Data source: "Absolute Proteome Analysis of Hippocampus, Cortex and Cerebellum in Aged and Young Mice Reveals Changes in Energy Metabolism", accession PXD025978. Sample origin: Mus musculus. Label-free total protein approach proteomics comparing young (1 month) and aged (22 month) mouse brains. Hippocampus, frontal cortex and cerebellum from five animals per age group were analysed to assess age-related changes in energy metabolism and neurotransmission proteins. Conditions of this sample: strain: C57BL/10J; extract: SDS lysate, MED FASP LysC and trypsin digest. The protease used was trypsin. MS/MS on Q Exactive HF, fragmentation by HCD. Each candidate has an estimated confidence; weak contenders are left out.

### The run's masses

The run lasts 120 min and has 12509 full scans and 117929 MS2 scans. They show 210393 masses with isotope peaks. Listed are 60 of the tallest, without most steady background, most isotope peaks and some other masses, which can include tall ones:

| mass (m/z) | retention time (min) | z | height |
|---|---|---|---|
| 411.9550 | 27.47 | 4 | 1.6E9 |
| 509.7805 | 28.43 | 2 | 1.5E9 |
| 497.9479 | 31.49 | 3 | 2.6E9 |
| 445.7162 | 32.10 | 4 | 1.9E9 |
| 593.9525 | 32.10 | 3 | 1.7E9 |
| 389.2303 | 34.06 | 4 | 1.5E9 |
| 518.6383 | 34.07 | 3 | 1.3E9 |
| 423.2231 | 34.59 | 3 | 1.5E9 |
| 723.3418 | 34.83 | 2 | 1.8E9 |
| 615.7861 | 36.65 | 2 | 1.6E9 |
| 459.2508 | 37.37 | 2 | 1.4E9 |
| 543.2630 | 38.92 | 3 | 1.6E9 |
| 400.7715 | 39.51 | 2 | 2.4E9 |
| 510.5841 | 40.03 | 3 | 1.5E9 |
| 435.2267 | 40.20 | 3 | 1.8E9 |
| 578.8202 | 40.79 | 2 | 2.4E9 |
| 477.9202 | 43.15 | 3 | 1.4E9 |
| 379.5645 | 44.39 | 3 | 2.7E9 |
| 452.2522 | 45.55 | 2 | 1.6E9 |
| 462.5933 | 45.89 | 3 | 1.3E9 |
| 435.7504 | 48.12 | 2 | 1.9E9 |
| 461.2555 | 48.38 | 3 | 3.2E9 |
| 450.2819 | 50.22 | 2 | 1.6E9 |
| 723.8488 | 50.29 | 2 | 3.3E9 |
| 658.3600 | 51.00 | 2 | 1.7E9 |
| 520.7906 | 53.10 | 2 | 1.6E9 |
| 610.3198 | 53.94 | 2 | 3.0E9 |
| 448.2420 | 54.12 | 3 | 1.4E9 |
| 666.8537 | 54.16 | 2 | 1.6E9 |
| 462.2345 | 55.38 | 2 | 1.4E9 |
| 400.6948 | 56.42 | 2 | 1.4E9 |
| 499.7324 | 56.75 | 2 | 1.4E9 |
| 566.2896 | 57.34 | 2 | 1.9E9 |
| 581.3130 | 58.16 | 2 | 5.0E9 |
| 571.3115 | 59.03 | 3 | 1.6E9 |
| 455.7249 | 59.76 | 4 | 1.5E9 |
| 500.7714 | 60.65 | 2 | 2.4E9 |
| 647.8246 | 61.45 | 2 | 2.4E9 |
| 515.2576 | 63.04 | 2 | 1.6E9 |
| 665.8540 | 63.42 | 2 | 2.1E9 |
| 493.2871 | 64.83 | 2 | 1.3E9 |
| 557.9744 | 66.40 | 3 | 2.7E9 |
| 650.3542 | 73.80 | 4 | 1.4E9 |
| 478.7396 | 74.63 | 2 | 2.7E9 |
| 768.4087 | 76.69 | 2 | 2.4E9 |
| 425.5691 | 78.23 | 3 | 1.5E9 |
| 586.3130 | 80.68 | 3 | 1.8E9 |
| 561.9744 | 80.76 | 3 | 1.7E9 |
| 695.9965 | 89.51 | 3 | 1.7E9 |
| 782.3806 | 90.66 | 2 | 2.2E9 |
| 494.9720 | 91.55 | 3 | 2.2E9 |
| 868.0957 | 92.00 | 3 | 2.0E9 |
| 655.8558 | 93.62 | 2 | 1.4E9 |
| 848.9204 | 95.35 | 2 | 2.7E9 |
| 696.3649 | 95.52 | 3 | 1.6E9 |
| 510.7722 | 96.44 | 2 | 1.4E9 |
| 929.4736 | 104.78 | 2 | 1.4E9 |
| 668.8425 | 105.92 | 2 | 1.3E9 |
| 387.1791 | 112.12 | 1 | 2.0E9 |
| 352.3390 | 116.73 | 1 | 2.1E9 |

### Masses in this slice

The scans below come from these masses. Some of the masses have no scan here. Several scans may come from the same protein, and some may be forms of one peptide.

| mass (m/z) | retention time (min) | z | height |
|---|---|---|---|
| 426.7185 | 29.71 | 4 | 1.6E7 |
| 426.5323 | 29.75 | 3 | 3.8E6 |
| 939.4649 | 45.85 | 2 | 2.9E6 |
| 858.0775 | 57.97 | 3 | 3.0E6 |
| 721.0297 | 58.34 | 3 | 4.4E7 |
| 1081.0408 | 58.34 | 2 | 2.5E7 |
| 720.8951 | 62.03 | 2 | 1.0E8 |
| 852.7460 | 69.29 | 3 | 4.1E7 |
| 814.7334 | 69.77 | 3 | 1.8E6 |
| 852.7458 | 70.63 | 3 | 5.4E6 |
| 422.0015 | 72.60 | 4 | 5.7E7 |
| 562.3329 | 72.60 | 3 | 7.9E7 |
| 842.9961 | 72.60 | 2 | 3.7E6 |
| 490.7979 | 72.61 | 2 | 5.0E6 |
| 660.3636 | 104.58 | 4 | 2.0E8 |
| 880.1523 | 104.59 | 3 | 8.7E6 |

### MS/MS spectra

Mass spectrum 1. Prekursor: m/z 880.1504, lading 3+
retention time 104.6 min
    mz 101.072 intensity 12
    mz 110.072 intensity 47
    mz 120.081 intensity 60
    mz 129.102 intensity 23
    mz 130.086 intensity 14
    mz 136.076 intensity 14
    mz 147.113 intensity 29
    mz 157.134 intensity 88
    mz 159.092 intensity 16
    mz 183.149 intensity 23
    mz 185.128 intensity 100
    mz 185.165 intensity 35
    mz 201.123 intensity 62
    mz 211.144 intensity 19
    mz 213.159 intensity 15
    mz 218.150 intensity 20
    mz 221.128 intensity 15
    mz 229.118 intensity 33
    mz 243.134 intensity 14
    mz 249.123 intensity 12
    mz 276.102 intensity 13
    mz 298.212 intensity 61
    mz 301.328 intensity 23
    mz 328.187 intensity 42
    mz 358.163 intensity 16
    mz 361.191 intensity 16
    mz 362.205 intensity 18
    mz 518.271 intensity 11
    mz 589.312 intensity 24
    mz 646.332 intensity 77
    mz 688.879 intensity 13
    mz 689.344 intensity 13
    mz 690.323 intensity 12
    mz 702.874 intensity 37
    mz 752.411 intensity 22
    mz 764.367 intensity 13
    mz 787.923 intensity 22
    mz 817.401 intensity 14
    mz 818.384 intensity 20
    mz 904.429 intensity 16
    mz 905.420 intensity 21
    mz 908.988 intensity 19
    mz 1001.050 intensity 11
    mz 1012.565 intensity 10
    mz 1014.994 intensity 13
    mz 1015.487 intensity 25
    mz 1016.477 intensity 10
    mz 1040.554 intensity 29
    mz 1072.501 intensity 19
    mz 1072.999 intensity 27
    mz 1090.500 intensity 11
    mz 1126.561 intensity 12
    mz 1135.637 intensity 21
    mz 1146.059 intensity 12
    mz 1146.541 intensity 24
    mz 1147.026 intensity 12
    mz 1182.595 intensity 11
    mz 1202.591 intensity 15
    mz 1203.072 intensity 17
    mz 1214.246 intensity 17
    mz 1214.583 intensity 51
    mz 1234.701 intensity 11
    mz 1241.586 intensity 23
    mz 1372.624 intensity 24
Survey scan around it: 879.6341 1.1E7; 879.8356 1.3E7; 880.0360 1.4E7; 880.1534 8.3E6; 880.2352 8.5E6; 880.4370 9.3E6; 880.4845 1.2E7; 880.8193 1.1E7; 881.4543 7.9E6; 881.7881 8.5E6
Peaks accounted for:
| m/z | ion |
|---|---|
| 646.332 | b11++ |
| 110.072 | immonium H |
| 702.874 | b12++ |
| 147.113 | y1 |
| 1040.554 | b9 |
| 589.312 | b10++ |
| 129.102 | y1-H2O |
| 787.923 | b14++ |
| 752.411 | b13++ |
| 1135.637 | y10 |
| 908.988 | b16++ |
| 362.205 | y3 |
| 130.086 | y1-NH3 |
| 136.076 | immonium Y |
| 1001.050 | b18++ |
| 1234.701 | y11 |
| 1012.565 | a9 |
Match: RLPVTNEMVHNLVAIELAYINTK, probability 90%

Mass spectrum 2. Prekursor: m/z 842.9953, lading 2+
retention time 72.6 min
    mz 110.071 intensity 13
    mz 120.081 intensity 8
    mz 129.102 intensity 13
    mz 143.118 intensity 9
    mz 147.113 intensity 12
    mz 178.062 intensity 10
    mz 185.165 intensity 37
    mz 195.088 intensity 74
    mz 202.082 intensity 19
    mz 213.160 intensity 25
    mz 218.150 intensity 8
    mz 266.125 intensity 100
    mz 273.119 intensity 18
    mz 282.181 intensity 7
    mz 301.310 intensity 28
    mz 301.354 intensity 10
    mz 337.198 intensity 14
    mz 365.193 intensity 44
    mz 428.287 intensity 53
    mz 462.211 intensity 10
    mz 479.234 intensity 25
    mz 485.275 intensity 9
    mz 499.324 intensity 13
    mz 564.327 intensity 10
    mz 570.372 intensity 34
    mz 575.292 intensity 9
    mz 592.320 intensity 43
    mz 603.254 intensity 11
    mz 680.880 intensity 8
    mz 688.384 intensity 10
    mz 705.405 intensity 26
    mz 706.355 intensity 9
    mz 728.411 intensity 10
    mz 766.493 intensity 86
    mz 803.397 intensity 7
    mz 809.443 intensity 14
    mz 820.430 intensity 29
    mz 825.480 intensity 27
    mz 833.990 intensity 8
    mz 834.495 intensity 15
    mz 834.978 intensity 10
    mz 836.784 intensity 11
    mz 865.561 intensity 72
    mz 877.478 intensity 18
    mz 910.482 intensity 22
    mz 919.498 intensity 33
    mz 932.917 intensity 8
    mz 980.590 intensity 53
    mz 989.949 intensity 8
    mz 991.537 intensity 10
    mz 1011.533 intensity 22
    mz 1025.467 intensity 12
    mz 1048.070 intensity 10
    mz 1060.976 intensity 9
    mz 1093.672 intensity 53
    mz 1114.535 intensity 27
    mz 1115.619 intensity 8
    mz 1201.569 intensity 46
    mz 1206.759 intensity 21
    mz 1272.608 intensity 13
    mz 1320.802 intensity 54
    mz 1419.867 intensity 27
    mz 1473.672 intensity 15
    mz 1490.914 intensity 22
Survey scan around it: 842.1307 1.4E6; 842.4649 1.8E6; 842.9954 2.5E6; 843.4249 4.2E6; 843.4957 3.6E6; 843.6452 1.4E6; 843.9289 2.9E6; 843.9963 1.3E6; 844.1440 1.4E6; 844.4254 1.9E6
Peaks accounted for:
| m/z | ion |
|---|---|
| 266.125 | b3 |
| 766.493 | y7 |
| 195.088 | b2 |
| 865.561 | y8 |
| 1320.802 | y12 |
| 1093.672 | y10 |
| 980.590 | y9 |
| 365.193 | b4 |
| 592.320 | b6 |
| 570.372 | y5 |
| 919.498 | b9 |
| 820.430 | b8 |
| 1419.867 | y13 |
| 705.405 | b7 |
| 479.234 | b5 |
| 1490.914 | y14 |
| 1206.759 | y11 |
| 834.495 | parent-H2O++ 13C |
| 337.198 | a4 |
| 129.102 | y1-H2O |
| 110.071 | immonium H |
| 147.113 | y1 |
| 688.384 | b7-NH3 |
| 462.211 | b5-NH3 |
| 564.327 | a6 |
| 575.292 | b6-NH3 |
| 833.990 | parent-H2O++ |
| 1115.619 | b11 |
| 803.397 | b8-NH3 |
Match: GHAVNLLDVPVPVARK, probability 99%

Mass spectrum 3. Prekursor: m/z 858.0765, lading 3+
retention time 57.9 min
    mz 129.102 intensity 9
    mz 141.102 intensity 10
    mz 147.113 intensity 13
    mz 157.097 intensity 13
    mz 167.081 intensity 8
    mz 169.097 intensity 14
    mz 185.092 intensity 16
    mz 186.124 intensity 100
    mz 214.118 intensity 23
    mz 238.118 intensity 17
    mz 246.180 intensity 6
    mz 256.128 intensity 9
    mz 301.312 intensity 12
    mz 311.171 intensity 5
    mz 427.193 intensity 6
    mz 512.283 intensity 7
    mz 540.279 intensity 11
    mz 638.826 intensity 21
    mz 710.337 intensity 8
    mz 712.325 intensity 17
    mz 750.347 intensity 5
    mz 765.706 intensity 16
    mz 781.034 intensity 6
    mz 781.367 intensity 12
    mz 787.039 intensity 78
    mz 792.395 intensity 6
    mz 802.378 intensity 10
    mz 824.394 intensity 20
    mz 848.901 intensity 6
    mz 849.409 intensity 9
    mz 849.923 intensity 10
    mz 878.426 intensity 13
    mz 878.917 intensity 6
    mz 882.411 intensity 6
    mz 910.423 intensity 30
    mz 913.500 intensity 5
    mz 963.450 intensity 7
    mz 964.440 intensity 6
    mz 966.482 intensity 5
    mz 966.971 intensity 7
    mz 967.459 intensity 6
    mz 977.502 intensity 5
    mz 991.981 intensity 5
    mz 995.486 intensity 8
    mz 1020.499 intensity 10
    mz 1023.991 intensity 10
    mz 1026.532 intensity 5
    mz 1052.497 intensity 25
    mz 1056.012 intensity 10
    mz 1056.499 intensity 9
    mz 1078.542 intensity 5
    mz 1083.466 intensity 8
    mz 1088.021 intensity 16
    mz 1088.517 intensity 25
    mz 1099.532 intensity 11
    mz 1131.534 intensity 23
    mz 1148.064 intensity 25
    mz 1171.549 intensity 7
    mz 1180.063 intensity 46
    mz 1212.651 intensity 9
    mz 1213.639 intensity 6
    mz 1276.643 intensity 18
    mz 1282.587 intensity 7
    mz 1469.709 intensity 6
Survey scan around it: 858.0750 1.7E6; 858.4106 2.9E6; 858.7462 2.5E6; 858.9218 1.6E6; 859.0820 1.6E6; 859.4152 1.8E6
Peaks accounted for:
| m/z | ion |
|---|---|
| 186.124 | a2 |
| 787.039 | y24+++ |
| 1180.063 | y24++ |
| 910.423 | y17++ |
| 1052.497 | y21++ |
| 1088.517 | y22++ 13C |
| 1148.064 | y24-CH4SO++ |
| 1131.534 | y23++ |
| 214.118 | b2 |
| 638.826 | y11++ |
| 824.394 | y15++ |
| 1276.643 | y11 |
| 238.118 | int(PSA-H2O) |
| 185.092 | int(PS) |
| 1088.021 | y22++ |
| 157.097 | int(PS-CO) |
| 878.426 | y17-CH4SO++ |
| 147.113 | y1 |
| 1099.532 | y23-CH4SO++ |
| 1020.499 | y21-CH4SO++ |
| 1023.991 | y20++ |
| 1056.012 | y22-CH4SO++ |
| 129.102 | y1-H2O |
| 1212.651 | y11-CH4SO |
| 256.128 | int(PSA) |
| 995.486 | y19++ |
| 167.081 | int(PS-H2O) |
| 966.971 | y18++ |
| 1171.549 | y24-NH3++ |
| 792.395 | b10-H2O |
| 964.440 | b12-H2O |
| 427.193 | int(PSAGGG) |
| 913.500 | y8-CH4SO |
| 977.502 | y8 |
| 991.981 | y20-CH4SO++ |
| 311.171 | b3 |
| 1078.542 | y9 |
Match: NVPSAGGGIGDGGQEPTTGNWRGM[+15.9949]LK, probability 99%

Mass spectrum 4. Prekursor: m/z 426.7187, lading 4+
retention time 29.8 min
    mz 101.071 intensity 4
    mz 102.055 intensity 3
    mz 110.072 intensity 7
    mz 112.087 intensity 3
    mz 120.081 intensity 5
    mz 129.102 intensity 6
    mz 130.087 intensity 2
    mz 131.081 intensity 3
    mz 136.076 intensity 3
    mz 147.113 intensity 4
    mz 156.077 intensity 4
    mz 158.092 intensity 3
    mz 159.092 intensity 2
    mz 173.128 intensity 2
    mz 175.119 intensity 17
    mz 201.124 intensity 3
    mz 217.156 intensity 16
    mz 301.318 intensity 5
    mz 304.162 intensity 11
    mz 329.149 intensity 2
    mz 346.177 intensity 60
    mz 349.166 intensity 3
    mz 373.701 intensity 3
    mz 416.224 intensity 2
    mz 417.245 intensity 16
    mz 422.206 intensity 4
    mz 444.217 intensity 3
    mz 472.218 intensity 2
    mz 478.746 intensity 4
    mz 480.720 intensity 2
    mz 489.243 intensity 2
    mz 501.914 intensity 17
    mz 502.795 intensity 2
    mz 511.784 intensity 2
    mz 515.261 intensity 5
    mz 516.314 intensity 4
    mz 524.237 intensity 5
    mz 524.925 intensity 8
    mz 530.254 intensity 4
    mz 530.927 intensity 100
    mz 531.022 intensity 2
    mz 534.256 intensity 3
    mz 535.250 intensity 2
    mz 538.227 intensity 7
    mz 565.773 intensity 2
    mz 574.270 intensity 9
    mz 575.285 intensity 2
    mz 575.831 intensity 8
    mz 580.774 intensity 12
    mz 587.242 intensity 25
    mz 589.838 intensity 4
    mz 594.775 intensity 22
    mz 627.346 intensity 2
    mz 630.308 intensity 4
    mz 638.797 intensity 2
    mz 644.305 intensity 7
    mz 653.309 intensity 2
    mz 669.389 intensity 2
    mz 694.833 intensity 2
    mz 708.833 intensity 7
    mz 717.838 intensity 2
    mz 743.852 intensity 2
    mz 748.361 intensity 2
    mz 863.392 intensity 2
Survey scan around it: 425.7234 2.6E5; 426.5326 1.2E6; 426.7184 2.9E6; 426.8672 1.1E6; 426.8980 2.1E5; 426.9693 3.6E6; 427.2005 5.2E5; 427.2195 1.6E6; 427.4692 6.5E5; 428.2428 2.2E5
Peaks accounted for:
| m/z | ion |
|---|---|
| 530.927 | y13+++ |
| 594.775 | b10++ |
| 175.119 | y1 |
| 501.914 | y12+++ |
| 417.245 | y3 |
| 304.162 | y2 |
| 644.305 | b11++ |
| 478.746 | b8++ |
| 101.071 | immonium Q |
| 516.314 | y4 |
| 530.254 | b9++ |
| 444.217 | int(SARE) |
| 201.124 | b2 |
| 112.087 | immonium R-NH3 |
| 102.055 | immonium E |
| 158.092 | y1-NH3 |
| 173.128 | a2 |
| 638.797 | y10++ |
| 863.392 | y7 |
| 565.773 | y9-NH3++ |
| 627.346 | y5-H2O |
| 748.361 | y6 |
| 743.852 | y12-NH3++ |
Match: LSAREQRDCEVIER, probability 99%

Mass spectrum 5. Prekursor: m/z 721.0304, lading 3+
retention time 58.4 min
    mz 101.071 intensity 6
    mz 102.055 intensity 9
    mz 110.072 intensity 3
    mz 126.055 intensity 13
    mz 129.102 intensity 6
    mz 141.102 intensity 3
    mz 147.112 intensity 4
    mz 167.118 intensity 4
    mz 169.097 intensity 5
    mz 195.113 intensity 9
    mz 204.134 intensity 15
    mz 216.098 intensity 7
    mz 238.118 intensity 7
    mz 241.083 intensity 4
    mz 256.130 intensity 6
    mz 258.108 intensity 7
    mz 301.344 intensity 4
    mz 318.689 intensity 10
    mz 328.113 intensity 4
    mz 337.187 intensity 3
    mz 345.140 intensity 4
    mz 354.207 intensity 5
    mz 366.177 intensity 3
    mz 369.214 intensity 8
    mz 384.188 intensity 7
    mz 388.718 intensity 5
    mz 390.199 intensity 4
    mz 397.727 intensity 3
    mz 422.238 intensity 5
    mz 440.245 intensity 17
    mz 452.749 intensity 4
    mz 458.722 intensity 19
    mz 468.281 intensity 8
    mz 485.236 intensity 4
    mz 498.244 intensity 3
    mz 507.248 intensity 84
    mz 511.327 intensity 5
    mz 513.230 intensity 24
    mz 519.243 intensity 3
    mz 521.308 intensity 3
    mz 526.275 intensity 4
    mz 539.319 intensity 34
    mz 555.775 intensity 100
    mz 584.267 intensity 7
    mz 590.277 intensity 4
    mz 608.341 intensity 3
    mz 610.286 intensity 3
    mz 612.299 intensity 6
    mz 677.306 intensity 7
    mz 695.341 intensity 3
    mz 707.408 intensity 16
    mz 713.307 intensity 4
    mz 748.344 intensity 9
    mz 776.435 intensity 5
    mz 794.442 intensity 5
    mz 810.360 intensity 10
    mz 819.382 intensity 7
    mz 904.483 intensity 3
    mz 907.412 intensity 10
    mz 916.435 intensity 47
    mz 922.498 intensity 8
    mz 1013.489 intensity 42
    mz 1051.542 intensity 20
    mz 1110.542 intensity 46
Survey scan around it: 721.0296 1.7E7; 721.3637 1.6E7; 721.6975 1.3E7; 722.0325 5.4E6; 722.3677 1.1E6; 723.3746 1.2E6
Peaks accounted for:
| m/z | ion |
|---|---|
| 555.775 | y12++ |
| 507.248 | y11++ |
| 916.435 | y10 |
| 1110.542 | y12 |
| 1013.489 | y11 |
| 539.319 | b6 |
| 513.230 | int(PASQE) |
| 1051.542 | b11 |
| 458.722 | y10++ |
| 707.408 | b8 |
| 204.134 | y2 |
| 102.055 | immonium E |
| 748.344 | y8 |
| 195.113 | int(PP) |
| 922.498 | b10 |
| 369.214 | int(PSAL) |
| 468.281 | b5 |
| 677.306 | y7 |
| 216.098 | int(SQ) |
| 384.188 | int(PASQ) |
| 238.118 | int(PSA-H2O) |
| 258.108 | int(QE) |
| 819.382 | y9 |
| 256.130 | int(PSA) |
| 101.071 | immonium Q |
| 129.102 | y1-H2O |
| 776.435 | b9-H2O |
| 511.327 | a6 |
| 794.442 | b9 |
| 169.097 | int(AP) |
| 147.112 | y1 |
| 390.199 | y4 |
| 167.118 | int(PP-CO) |
| 345.140 | int(SQE) |
| 590.277 | y6 |
| 337.187 | b4-H2O |
| 904.483 | b10-H2O |
| 141.102 | int(AP-CO) |
| 498.244 | y11-H2O++ |
| 521.308 | b6-H2O |
| 610.286 | int(PASQEP) |
| 519.243 | y5 |
Match: VPSALAPASQEPPPAASAEADGK, probability 95%

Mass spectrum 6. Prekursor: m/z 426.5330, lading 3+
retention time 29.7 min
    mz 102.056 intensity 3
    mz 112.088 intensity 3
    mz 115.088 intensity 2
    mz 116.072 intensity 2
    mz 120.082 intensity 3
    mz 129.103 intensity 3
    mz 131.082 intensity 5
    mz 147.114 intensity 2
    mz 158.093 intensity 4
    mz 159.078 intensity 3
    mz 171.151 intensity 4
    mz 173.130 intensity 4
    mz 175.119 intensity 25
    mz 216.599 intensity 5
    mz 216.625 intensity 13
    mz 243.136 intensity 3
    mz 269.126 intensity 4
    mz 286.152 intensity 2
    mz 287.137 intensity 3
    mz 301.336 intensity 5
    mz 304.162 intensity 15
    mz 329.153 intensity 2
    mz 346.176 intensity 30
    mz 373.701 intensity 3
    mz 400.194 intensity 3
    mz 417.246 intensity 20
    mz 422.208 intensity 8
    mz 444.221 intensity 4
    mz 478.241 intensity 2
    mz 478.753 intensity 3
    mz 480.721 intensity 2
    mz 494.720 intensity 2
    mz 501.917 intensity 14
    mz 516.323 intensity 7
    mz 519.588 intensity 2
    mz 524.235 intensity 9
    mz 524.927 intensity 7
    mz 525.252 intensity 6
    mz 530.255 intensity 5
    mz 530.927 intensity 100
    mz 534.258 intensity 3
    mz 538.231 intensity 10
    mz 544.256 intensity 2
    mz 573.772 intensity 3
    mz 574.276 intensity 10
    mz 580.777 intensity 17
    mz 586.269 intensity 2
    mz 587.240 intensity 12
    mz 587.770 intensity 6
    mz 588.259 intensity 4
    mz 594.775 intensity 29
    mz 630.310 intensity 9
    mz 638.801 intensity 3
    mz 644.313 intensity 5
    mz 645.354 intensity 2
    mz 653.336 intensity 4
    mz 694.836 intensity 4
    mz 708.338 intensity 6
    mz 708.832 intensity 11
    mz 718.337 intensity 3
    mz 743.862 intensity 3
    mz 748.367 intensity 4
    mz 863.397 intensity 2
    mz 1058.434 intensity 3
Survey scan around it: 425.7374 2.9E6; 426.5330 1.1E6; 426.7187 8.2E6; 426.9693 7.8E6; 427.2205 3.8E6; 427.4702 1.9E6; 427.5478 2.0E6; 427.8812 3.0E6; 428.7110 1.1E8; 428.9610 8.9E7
Peaks accounted for:
| m/z | ion |
|---|---|
| 175.119 | y1 |
| 417.246 | y3 |
| 304.162 | y2 |
| 574.276 | y9++ |
| 516.323 | y4 |
| 158.093 | y1-NH3 |
| 748.367 | y6 |
| 638.801 | parent++ |
| 112.088 | immonium R-NH3 |
| 102.056 | a1 |
| 287.137 | y2-NH3 |
| 863.397 | y7 |
| 286.152 | y2-H2O |
| 645.354 | y5 |
Match: EQRDCEVIER picked at isotope +1, probability 65%; EQ[+0.9840]RDCEVIER, probability 25%
Either deamidation, or the instrument picked a heavier isotope.

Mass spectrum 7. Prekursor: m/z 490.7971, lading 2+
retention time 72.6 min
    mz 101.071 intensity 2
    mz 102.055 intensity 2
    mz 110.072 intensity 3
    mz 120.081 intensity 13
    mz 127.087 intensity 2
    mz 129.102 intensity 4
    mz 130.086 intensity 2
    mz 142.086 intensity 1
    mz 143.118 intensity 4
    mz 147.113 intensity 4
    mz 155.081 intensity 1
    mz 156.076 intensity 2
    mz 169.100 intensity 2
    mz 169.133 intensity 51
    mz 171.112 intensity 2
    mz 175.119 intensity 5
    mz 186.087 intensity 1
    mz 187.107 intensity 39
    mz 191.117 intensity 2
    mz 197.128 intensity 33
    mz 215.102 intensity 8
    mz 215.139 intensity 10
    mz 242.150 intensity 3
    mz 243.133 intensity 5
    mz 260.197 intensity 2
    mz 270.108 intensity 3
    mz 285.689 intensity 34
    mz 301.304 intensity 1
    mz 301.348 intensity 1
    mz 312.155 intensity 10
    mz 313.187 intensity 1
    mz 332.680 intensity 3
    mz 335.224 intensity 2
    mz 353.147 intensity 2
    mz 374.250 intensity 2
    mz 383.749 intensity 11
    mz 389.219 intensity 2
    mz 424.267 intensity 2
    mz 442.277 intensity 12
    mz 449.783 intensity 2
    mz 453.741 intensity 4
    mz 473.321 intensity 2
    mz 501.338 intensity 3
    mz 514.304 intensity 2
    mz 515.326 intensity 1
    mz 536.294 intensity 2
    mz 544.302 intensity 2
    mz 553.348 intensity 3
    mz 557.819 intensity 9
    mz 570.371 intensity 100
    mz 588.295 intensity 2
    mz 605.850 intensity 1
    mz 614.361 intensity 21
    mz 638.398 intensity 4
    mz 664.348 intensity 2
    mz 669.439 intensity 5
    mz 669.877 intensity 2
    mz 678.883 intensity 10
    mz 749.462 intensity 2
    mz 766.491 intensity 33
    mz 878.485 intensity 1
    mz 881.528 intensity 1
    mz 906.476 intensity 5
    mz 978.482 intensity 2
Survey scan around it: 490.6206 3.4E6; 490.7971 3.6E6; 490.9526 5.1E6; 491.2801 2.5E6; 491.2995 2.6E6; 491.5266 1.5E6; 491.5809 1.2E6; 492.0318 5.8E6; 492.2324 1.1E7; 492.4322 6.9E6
Compared with scan 2, the neutral mass is about 704.40 Da lighter. The two peak together, so the shorter may have broken off the longer in the ion source. Shared peaks include scan 2's y1, y5 and y7. Shifted by that mass: that scan's b9 to 215.102 (b2 here).
Peaks accounted for:
| m/z | ion |
|---|---|
| 570.371 | y5 |
| 169.133 | int(VP-CO) |
| 187.107 | a2 |
| 285.689 | y5++ |
| 197.128 | int(VP) |
| 766.491 | y7 |
| 383.749 | y7++ |
| 312.155 | b3 |
| 215.102 | b2 |
| 669.439 | y6 |
| 143.118 | int(VA-CO) |
| 147.113 | y1 |
| 129.102 | y1-H2O |
| 553.348 | y5-NH3 |
| 130.086 | y1-NH3 |
| 424.267 | int(PVAR) |
| 374.250 | y3 |
| 473.321 | y4 |
| 171.112 | int(VA) |
| 335.224 | y6++ |
| 749.462 | y7-NH3 |
Match: DVPVPVARK, probability 99%

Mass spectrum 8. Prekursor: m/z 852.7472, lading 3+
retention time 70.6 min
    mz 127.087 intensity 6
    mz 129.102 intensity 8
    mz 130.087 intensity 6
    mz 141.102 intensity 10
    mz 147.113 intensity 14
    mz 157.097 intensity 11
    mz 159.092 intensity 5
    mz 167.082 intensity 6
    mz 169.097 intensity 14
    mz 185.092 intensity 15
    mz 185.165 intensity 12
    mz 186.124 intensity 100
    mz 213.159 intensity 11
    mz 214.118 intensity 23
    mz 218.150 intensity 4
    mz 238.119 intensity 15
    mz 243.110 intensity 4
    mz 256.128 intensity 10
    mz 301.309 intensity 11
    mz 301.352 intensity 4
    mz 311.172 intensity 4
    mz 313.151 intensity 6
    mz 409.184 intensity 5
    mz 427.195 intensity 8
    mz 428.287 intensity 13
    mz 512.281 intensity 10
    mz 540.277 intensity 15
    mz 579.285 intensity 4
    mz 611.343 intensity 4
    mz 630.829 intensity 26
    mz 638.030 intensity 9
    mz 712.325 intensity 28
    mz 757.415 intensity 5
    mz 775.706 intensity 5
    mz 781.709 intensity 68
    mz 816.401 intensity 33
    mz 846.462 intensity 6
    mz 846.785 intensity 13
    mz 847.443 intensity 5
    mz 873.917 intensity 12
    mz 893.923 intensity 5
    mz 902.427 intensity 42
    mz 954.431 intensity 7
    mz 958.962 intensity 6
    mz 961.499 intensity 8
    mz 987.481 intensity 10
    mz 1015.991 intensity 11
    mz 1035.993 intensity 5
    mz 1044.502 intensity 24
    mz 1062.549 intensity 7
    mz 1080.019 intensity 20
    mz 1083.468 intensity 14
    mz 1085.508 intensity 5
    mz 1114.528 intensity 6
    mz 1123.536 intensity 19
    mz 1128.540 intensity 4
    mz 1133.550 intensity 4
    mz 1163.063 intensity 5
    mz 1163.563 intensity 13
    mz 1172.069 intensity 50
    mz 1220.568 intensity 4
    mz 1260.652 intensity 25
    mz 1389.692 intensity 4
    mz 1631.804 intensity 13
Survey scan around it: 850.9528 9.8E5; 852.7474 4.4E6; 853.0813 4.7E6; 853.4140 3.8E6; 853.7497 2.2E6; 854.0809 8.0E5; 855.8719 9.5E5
Against scan 3, the neutral mass is about 15.99 Da lighter. Shared peaks include that scan's b2, b3 and y1. Moved by the same mass, divided by the ion's charge: that scan's y8 to 961.499, y9 to 1062.549, y11 to 1260.652, y11++ to 630.829, y15++ to 816.401.
Peaks accounted for:
| m/z | ion |
|---|---|
| 186.124 | a2 |
| 781.709 | y24+++ |
| 1172.069 | y24++ |
| 902.427 | y17++ |
| 816.401 | y15++ |
| 630.829 | y11++ |
| 1260.652 | y11 |
| 1044.502 | y21++ |
| 214.118 | b2 |
| 1080.019 | y22++ |
| 1123.536 | y23++ |
| 185.092 | int(PS) |
| 238.119 | int(PSA-H2O) |
| 147.113 | y1 |
| 1163.563 | y24-H2O++ 13C |
| 1631.804 | y15 |
| 873.917 | y16++ |
| 157.097 | int(PS-CO) |
| 1015.991 | y20++ |
| 987.481 | y19++ |
| 256.128 | int(PSA) |
| 961.499 | y8 |
| 129.102 | y1-H2O |
| 427.195 | int(PSAGGG) |
| 1062.549 | y9 |
| 958.962 | y18++ |
| 313.151 | int(PSAG) |
| 130.087 | y1-NH3 |
| 1114.528 | y23-H2O++ |
| 167.082 | int(PS-H2O) |
| 1163.063 | y24-H2O++ |
| 159.092 | immonium W |
| 1035.993 | y21-NH3++ |
| 893.923 | y17-NH3++ |
| 1389.692 | y12 |
| 243.110 | int(GGQ) |
| 311.172 | b3 |
Match: NVPSAGGGIGDGGQEPTTGNWRGMLK, probability 99%

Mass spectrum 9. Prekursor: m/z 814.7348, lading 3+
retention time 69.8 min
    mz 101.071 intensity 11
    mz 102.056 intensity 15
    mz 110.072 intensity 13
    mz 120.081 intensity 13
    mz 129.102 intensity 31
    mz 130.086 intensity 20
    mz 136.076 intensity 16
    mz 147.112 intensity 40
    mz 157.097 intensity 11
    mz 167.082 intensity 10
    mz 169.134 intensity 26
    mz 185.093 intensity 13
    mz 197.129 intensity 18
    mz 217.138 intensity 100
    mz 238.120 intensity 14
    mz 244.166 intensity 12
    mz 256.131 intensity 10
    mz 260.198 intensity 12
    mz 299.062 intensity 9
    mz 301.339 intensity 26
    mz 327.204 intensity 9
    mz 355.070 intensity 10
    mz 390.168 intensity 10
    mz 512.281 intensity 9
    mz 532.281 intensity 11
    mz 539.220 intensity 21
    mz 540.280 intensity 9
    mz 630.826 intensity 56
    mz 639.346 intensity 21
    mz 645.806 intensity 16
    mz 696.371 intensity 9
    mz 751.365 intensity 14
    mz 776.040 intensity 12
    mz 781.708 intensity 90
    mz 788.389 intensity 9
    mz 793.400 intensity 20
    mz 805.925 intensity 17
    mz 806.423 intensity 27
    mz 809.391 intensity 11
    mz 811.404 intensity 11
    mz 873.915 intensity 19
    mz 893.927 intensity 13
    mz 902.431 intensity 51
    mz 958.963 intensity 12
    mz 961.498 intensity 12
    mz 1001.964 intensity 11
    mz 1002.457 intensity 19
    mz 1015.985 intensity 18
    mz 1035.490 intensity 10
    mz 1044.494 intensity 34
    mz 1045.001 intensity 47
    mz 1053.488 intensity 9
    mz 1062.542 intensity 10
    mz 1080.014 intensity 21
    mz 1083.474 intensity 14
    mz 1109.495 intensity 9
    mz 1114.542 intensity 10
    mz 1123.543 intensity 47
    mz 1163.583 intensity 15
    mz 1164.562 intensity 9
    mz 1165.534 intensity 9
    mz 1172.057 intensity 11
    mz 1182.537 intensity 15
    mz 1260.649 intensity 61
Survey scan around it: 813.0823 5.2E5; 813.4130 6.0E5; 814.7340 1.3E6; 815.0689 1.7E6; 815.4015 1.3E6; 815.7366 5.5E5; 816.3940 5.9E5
Relative to scan 8, this peptide measures about 114.04 Da lighter. Shared peaks include that scan's y17++, y18++, y20++, y21++, y22++, y23++, y24++ and y24+++. Shifted by that mass: scan 8's b3 to 197.129 (b2 here).
Peaks accounted for:
| m/z | ion |
|---|---|
| 781.708 | y24+++ |
| 1260.649 | y11 |
| 630.826 | y11++ |
| 902.431 | y17++ |
| 1045.001 | y21++ 13C |
| 1123.543 | y23++ |
| 147.112 | y1 |
| 1044.494 | y21++ |
| 129.102 | y1-H2O |
| 169.134 | a2 |
| 639.346 | b8 |
| 1080.014 | y22++ |
| 130.086 | y1-NH3 |
| 873.915 | y16++ |
| 1015.985 | y20++ |
| 197.129 | b2 |
| 102.056 | immonium E |
| 1163.583 | y10 |
| 1182.537 | b14 |
| 1083.474 | b23-NH3++ |
| 893.927 | y17-NH3++ |
| 185.093 | int(PS) |
| 961.498 | y8 |
| 260.198 | y2 |
| 958.963 | y18++ |
| 157.097 | int(PS-CO) |
| 101.071 | immonium Q |
| 811.404 | b10 |
| 1172.057 | y24++ |
| 1035.490 | b13-H2O |
| 1062.542 | y9 |
| 1114.542 | y23-H2O++ |
| 167.082 | int(PS-H2O) |
| 1053.488 | b13 |
| 696.371 | b9 |
Match: VPSAGGGIGDGGQEPTTGNWRGMLK, probability 99%

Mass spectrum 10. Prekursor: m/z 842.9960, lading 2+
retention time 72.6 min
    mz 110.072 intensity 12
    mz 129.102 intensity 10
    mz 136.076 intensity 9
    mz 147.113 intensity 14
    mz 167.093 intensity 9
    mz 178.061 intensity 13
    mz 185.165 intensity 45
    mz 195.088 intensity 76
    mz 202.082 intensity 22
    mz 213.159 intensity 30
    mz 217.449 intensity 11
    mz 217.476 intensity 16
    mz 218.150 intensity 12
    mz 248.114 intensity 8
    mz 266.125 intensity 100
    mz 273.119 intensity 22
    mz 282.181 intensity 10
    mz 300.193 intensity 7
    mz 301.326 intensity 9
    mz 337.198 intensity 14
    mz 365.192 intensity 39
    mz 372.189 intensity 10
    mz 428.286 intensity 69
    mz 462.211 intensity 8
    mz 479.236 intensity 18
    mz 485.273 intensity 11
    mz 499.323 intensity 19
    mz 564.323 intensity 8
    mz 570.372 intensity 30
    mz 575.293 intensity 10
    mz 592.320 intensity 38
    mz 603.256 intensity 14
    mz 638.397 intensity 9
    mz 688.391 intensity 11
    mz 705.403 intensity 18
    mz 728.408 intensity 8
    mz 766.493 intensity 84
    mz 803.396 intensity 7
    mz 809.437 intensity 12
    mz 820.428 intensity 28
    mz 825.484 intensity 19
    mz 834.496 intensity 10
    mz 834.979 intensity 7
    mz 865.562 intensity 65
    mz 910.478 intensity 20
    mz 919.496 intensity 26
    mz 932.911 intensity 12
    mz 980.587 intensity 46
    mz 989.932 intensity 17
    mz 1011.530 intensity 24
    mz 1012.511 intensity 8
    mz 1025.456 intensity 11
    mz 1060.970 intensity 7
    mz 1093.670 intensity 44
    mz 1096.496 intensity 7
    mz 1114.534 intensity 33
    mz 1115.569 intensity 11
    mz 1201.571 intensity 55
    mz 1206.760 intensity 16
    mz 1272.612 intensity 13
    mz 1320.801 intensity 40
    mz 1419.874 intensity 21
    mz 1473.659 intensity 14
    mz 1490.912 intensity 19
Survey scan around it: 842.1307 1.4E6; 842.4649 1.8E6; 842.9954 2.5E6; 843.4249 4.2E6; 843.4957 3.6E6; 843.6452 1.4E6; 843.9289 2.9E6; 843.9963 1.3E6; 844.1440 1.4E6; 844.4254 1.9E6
The same precursor as scan 2 and at about the same time. The peaks in common include scan 2's y7, y8, y9, y10, y11, y12, y13 and y14.
Peaks accounted for:
| m/z | ion |
|---|---|
| 266.125 | b3 |
| 766.493 | y7 |
| 195.088 | b2 |
| 865.562 | y8 |
| 980.587 | y9 |
| 1093.670 | y10 |
| 1320.801 | y12 |
| 365.192 | b4 |
| 592.320 | b6 |
| 570.372 | y5 |
| 820.428 | b8 |
| 919.496 | b9 |
| 1419.874 | y13 |
| 1490.912 | y14 |
| 479.236 | b5 |
| 705.403 | b7 |
| 1206.760 | y11 |
| 337.198 | a4 |
| 147.113 | y1 |
| 110.072 | immonium H |
| 129.102 | y1-H2O |
| 575.293 | b6-NH3 |
| 167.093 | a2 |
| 462.211 | b5-NH3 |
| 564.323 | a6 |
| 248.114 | b3-H2O |
| 803.396 | b8-NH3 |
Match: GHAVNLLDVPVPVARK, probability 99%

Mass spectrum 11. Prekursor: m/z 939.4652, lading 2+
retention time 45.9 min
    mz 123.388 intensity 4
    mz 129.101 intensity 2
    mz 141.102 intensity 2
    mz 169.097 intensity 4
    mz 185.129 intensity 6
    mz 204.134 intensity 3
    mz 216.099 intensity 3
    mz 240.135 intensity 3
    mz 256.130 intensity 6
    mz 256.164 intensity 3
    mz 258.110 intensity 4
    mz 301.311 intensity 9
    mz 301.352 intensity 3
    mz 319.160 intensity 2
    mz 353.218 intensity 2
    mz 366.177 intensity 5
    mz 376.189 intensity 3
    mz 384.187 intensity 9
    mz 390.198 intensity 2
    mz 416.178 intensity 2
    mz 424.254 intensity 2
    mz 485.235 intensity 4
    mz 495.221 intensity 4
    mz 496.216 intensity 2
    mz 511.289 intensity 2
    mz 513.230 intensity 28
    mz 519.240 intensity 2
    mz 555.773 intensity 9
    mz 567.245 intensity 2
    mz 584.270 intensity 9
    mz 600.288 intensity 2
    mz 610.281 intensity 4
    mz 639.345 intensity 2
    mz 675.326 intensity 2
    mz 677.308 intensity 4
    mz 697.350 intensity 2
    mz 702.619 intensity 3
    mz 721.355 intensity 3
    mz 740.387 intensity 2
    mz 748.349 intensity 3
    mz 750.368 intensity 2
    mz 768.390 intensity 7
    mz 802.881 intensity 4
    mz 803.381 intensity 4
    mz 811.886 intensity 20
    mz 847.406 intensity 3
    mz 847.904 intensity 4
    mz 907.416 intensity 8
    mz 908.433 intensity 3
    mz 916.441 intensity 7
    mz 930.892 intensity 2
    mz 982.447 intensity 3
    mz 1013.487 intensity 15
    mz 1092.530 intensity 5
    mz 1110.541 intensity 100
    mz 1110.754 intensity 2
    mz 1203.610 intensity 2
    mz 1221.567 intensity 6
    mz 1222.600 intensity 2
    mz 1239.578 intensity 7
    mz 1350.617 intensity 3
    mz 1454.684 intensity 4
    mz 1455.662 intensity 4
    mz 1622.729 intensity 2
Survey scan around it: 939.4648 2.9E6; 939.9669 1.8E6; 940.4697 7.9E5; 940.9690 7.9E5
Compared with scan 5, the neutral mass is about 283.15 Da lighter. Shared peaks include scan 5's y4, y5, y7, y8, y10, y11, y12 and y12++. Shifted by that mass: scan 5's b5 to 185.129 (b2 here), b6 to 256.164 (b3 here), b8 to 424.254 (b5 here), b9 to 511.289 (b6 here), b10 to 639.345 (b7 here).
Peaks accounted for:
| m/z | ion |
|---|---|
| 1110.541 | y12 |
| 513.230 | int(PASQE) |
| 811.886 | y17++ |
| 1013.487 | y11 |
| 555.773 | y12++ |
| 384.187 | int(PASQ) |
| 1239.578 | y13 |
| 768.390 | b8 |
| 916.441 | y10 |
| 256.130 | int(PAS) |
| 185.129 | b2 |
| 1221.567 | y13-H2O |
| 1092.530 | y12-H2O |
| 610.281 | int(PASQEP) |
| 258.110 | int(QE) |
| 803.381 | y17-NH3++ |
| 677.308 | y7 |
| 1454.684 | y15 |
| 847.904 | y18++ 13C |
| 802.881 | y17-H2O++ |
| 169.097 | int(AP) |
| 748.349 | y8 |
| 847.406 | y18++ |
| 1350.617 | y14-NH3 |
| 240.135 | int(APA) |
| 204.134 | y2 |
| 216.099 | int(SQ) |
| 256.164 | b3 |
| 750.368 | b8-H2O |
| 639.345 | b7 |
| 390.198 | y4 |
| 519.240 | y5 |
| 424.254 | b5 |
| 511.289 | b6 |
| 416.178 | int(ASQE) |
| 129.101 | y1-H2O |
| 141.102 | int(AP-CO) |
| 319.160 | y3 |
| 675.326 | y14-H2O++ |
| 353.218 | b4 |
Match: ALAPASQEPPPAASAEADGK, probability 99%

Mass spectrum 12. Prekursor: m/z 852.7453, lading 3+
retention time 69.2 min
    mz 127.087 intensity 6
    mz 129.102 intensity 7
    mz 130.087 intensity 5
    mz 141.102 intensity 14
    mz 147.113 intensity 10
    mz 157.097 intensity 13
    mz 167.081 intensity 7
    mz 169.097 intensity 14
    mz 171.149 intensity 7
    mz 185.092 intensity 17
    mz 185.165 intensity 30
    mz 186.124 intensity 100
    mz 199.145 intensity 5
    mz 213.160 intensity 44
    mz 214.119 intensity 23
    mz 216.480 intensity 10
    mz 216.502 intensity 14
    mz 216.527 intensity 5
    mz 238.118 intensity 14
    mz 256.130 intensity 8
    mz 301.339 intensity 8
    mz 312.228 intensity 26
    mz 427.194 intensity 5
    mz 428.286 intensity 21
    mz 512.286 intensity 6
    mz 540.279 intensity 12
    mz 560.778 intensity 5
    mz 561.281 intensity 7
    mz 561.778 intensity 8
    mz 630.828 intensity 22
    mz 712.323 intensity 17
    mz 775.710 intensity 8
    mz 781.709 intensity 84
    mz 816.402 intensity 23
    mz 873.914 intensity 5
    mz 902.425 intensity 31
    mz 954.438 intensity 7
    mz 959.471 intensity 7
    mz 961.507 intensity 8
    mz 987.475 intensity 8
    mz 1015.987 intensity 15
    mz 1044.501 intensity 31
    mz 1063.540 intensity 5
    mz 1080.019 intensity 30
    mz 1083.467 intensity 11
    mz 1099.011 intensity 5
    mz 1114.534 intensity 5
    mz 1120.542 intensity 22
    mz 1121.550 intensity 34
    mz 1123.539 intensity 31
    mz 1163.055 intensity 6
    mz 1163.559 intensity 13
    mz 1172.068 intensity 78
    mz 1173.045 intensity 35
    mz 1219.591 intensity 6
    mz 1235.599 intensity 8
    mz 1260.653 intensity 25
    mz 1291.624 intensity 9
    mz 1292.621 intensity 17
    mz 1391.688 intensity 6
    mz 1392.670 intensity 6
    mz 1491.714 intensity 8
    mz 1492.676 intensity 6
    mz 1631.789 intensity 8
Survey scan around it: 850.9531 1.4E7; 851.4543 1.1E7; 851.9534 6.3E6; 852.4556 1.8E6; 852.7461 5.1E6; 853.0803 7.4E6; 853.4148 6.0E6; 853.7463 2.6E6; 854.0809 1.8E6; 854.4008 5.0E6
The same precursor as scan 8. Recurring here: scan 8's y17++, y19++, y20++, y21++, y22++, y23++, y24++ and y24+++.
Peaks accounted for:
| m/z | ion |
|---|---|
| 186.124 | a2 |
| 781.709 | y24+++ |
| 1172.068 | y24++ |
| 902.425 | y17++ |
| 1044.501 | y21++ |
| 1123.539 | y23++ |
| 1080.019 | y22++ |
| 1260.653 | y11 |
| 816.402 | y15++ |
| 214.119 | b2 |
| 630.828 | y11++ |
| 185.092 | int(PS) |
| 1015.987 | y20++ |
| 238.118 | int(PSA-H2O) |
| 157.097 | int(PS-CO) |
| 1163.559 | y24-NH3++ |
| 147.113 | y1 |
| 987.475 | y19++ |
| 1631.789 | y15 |
| 961.507 | y8 |
| 256.130 | int(PSA) |
| 129.102 | y1-H2O |
| 167.081 | int(PS-H2O) |
| 1163.055 | y24-H2O++ |
| 130.087 | y1-NH3 |
| 1114.534 | y23-H2O++ |
| 873.914 | y16++ |
| 427.194 | int(PSAGGG) |
Match: NVPSAGGGIGDGGQEPTTGNWRGMLK, probability 90%

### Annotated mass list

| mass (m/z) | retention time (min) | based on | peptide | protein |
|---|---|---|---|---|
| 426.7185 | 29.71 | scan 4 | LSAREQRDCEVIER | Dnm1l |
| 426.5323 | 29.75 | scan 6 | EQRDCEVIER picked at isotope +1 (uncertain) | Dnm1l |
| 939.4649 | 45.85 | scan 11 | ALAPASQEPPPAASAEADGK | Dnm1l |
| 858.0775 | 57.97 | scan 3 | NVPSAGGGIGDGGQEPTTGNWRGM[+15.9949]LK | Dnm1l |
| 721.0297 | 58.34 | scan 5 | VPSALAPASQEPPPAASAEADGK | Dnm1l |
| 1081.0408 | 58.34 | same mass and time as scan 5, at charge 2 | VPSALAPASQEPPPAASAEADGK | Dnm1l |
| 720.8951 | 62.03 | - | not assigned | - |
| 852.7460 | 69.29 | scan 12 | NVPSAGGGIGDGGQEPTTGNWRGMLK | Dnm1l |
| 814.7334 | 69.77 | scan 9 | VPSAGGGIGDGGQEPTTGNWRGMLK | Dnm1l |
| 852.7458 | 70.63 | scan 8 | NVPSAGGGIGDGGQEPTTGNWRGMLK | Dnm1l |
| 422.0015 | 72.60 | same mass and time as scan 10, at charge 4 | GHAVNLLDVPVPVARK | Dnm1l |
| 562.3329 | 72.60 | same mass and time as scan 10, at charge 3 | GHAVNLLDVPVPVARK | Dnm1l |
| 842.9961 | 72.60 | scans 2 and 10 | GHAVNLLDVPVPVARK | Dnm1l |
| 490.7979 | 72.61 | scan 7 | DVPVPVARK | Dnm1l |
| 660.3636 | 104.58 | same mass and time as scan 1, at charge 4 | RLPVTNEMVHNLVAIELAYINTK | Dnm1l |
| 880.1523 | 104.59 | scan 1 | RLPVTNEMVHNLVAIELAYINTK | Dnm1l |

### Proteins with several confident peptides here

- Scans 1, 2, 3, 4, 5, 6, 7, 8, 9, 10, 11 and 12: 9 peptides of Dynamin-1-like protein (Dnm1l, Q8K1M6). These scans cover residues 475-497, 536-558, 569-594 and 620-649 of its 736 residues.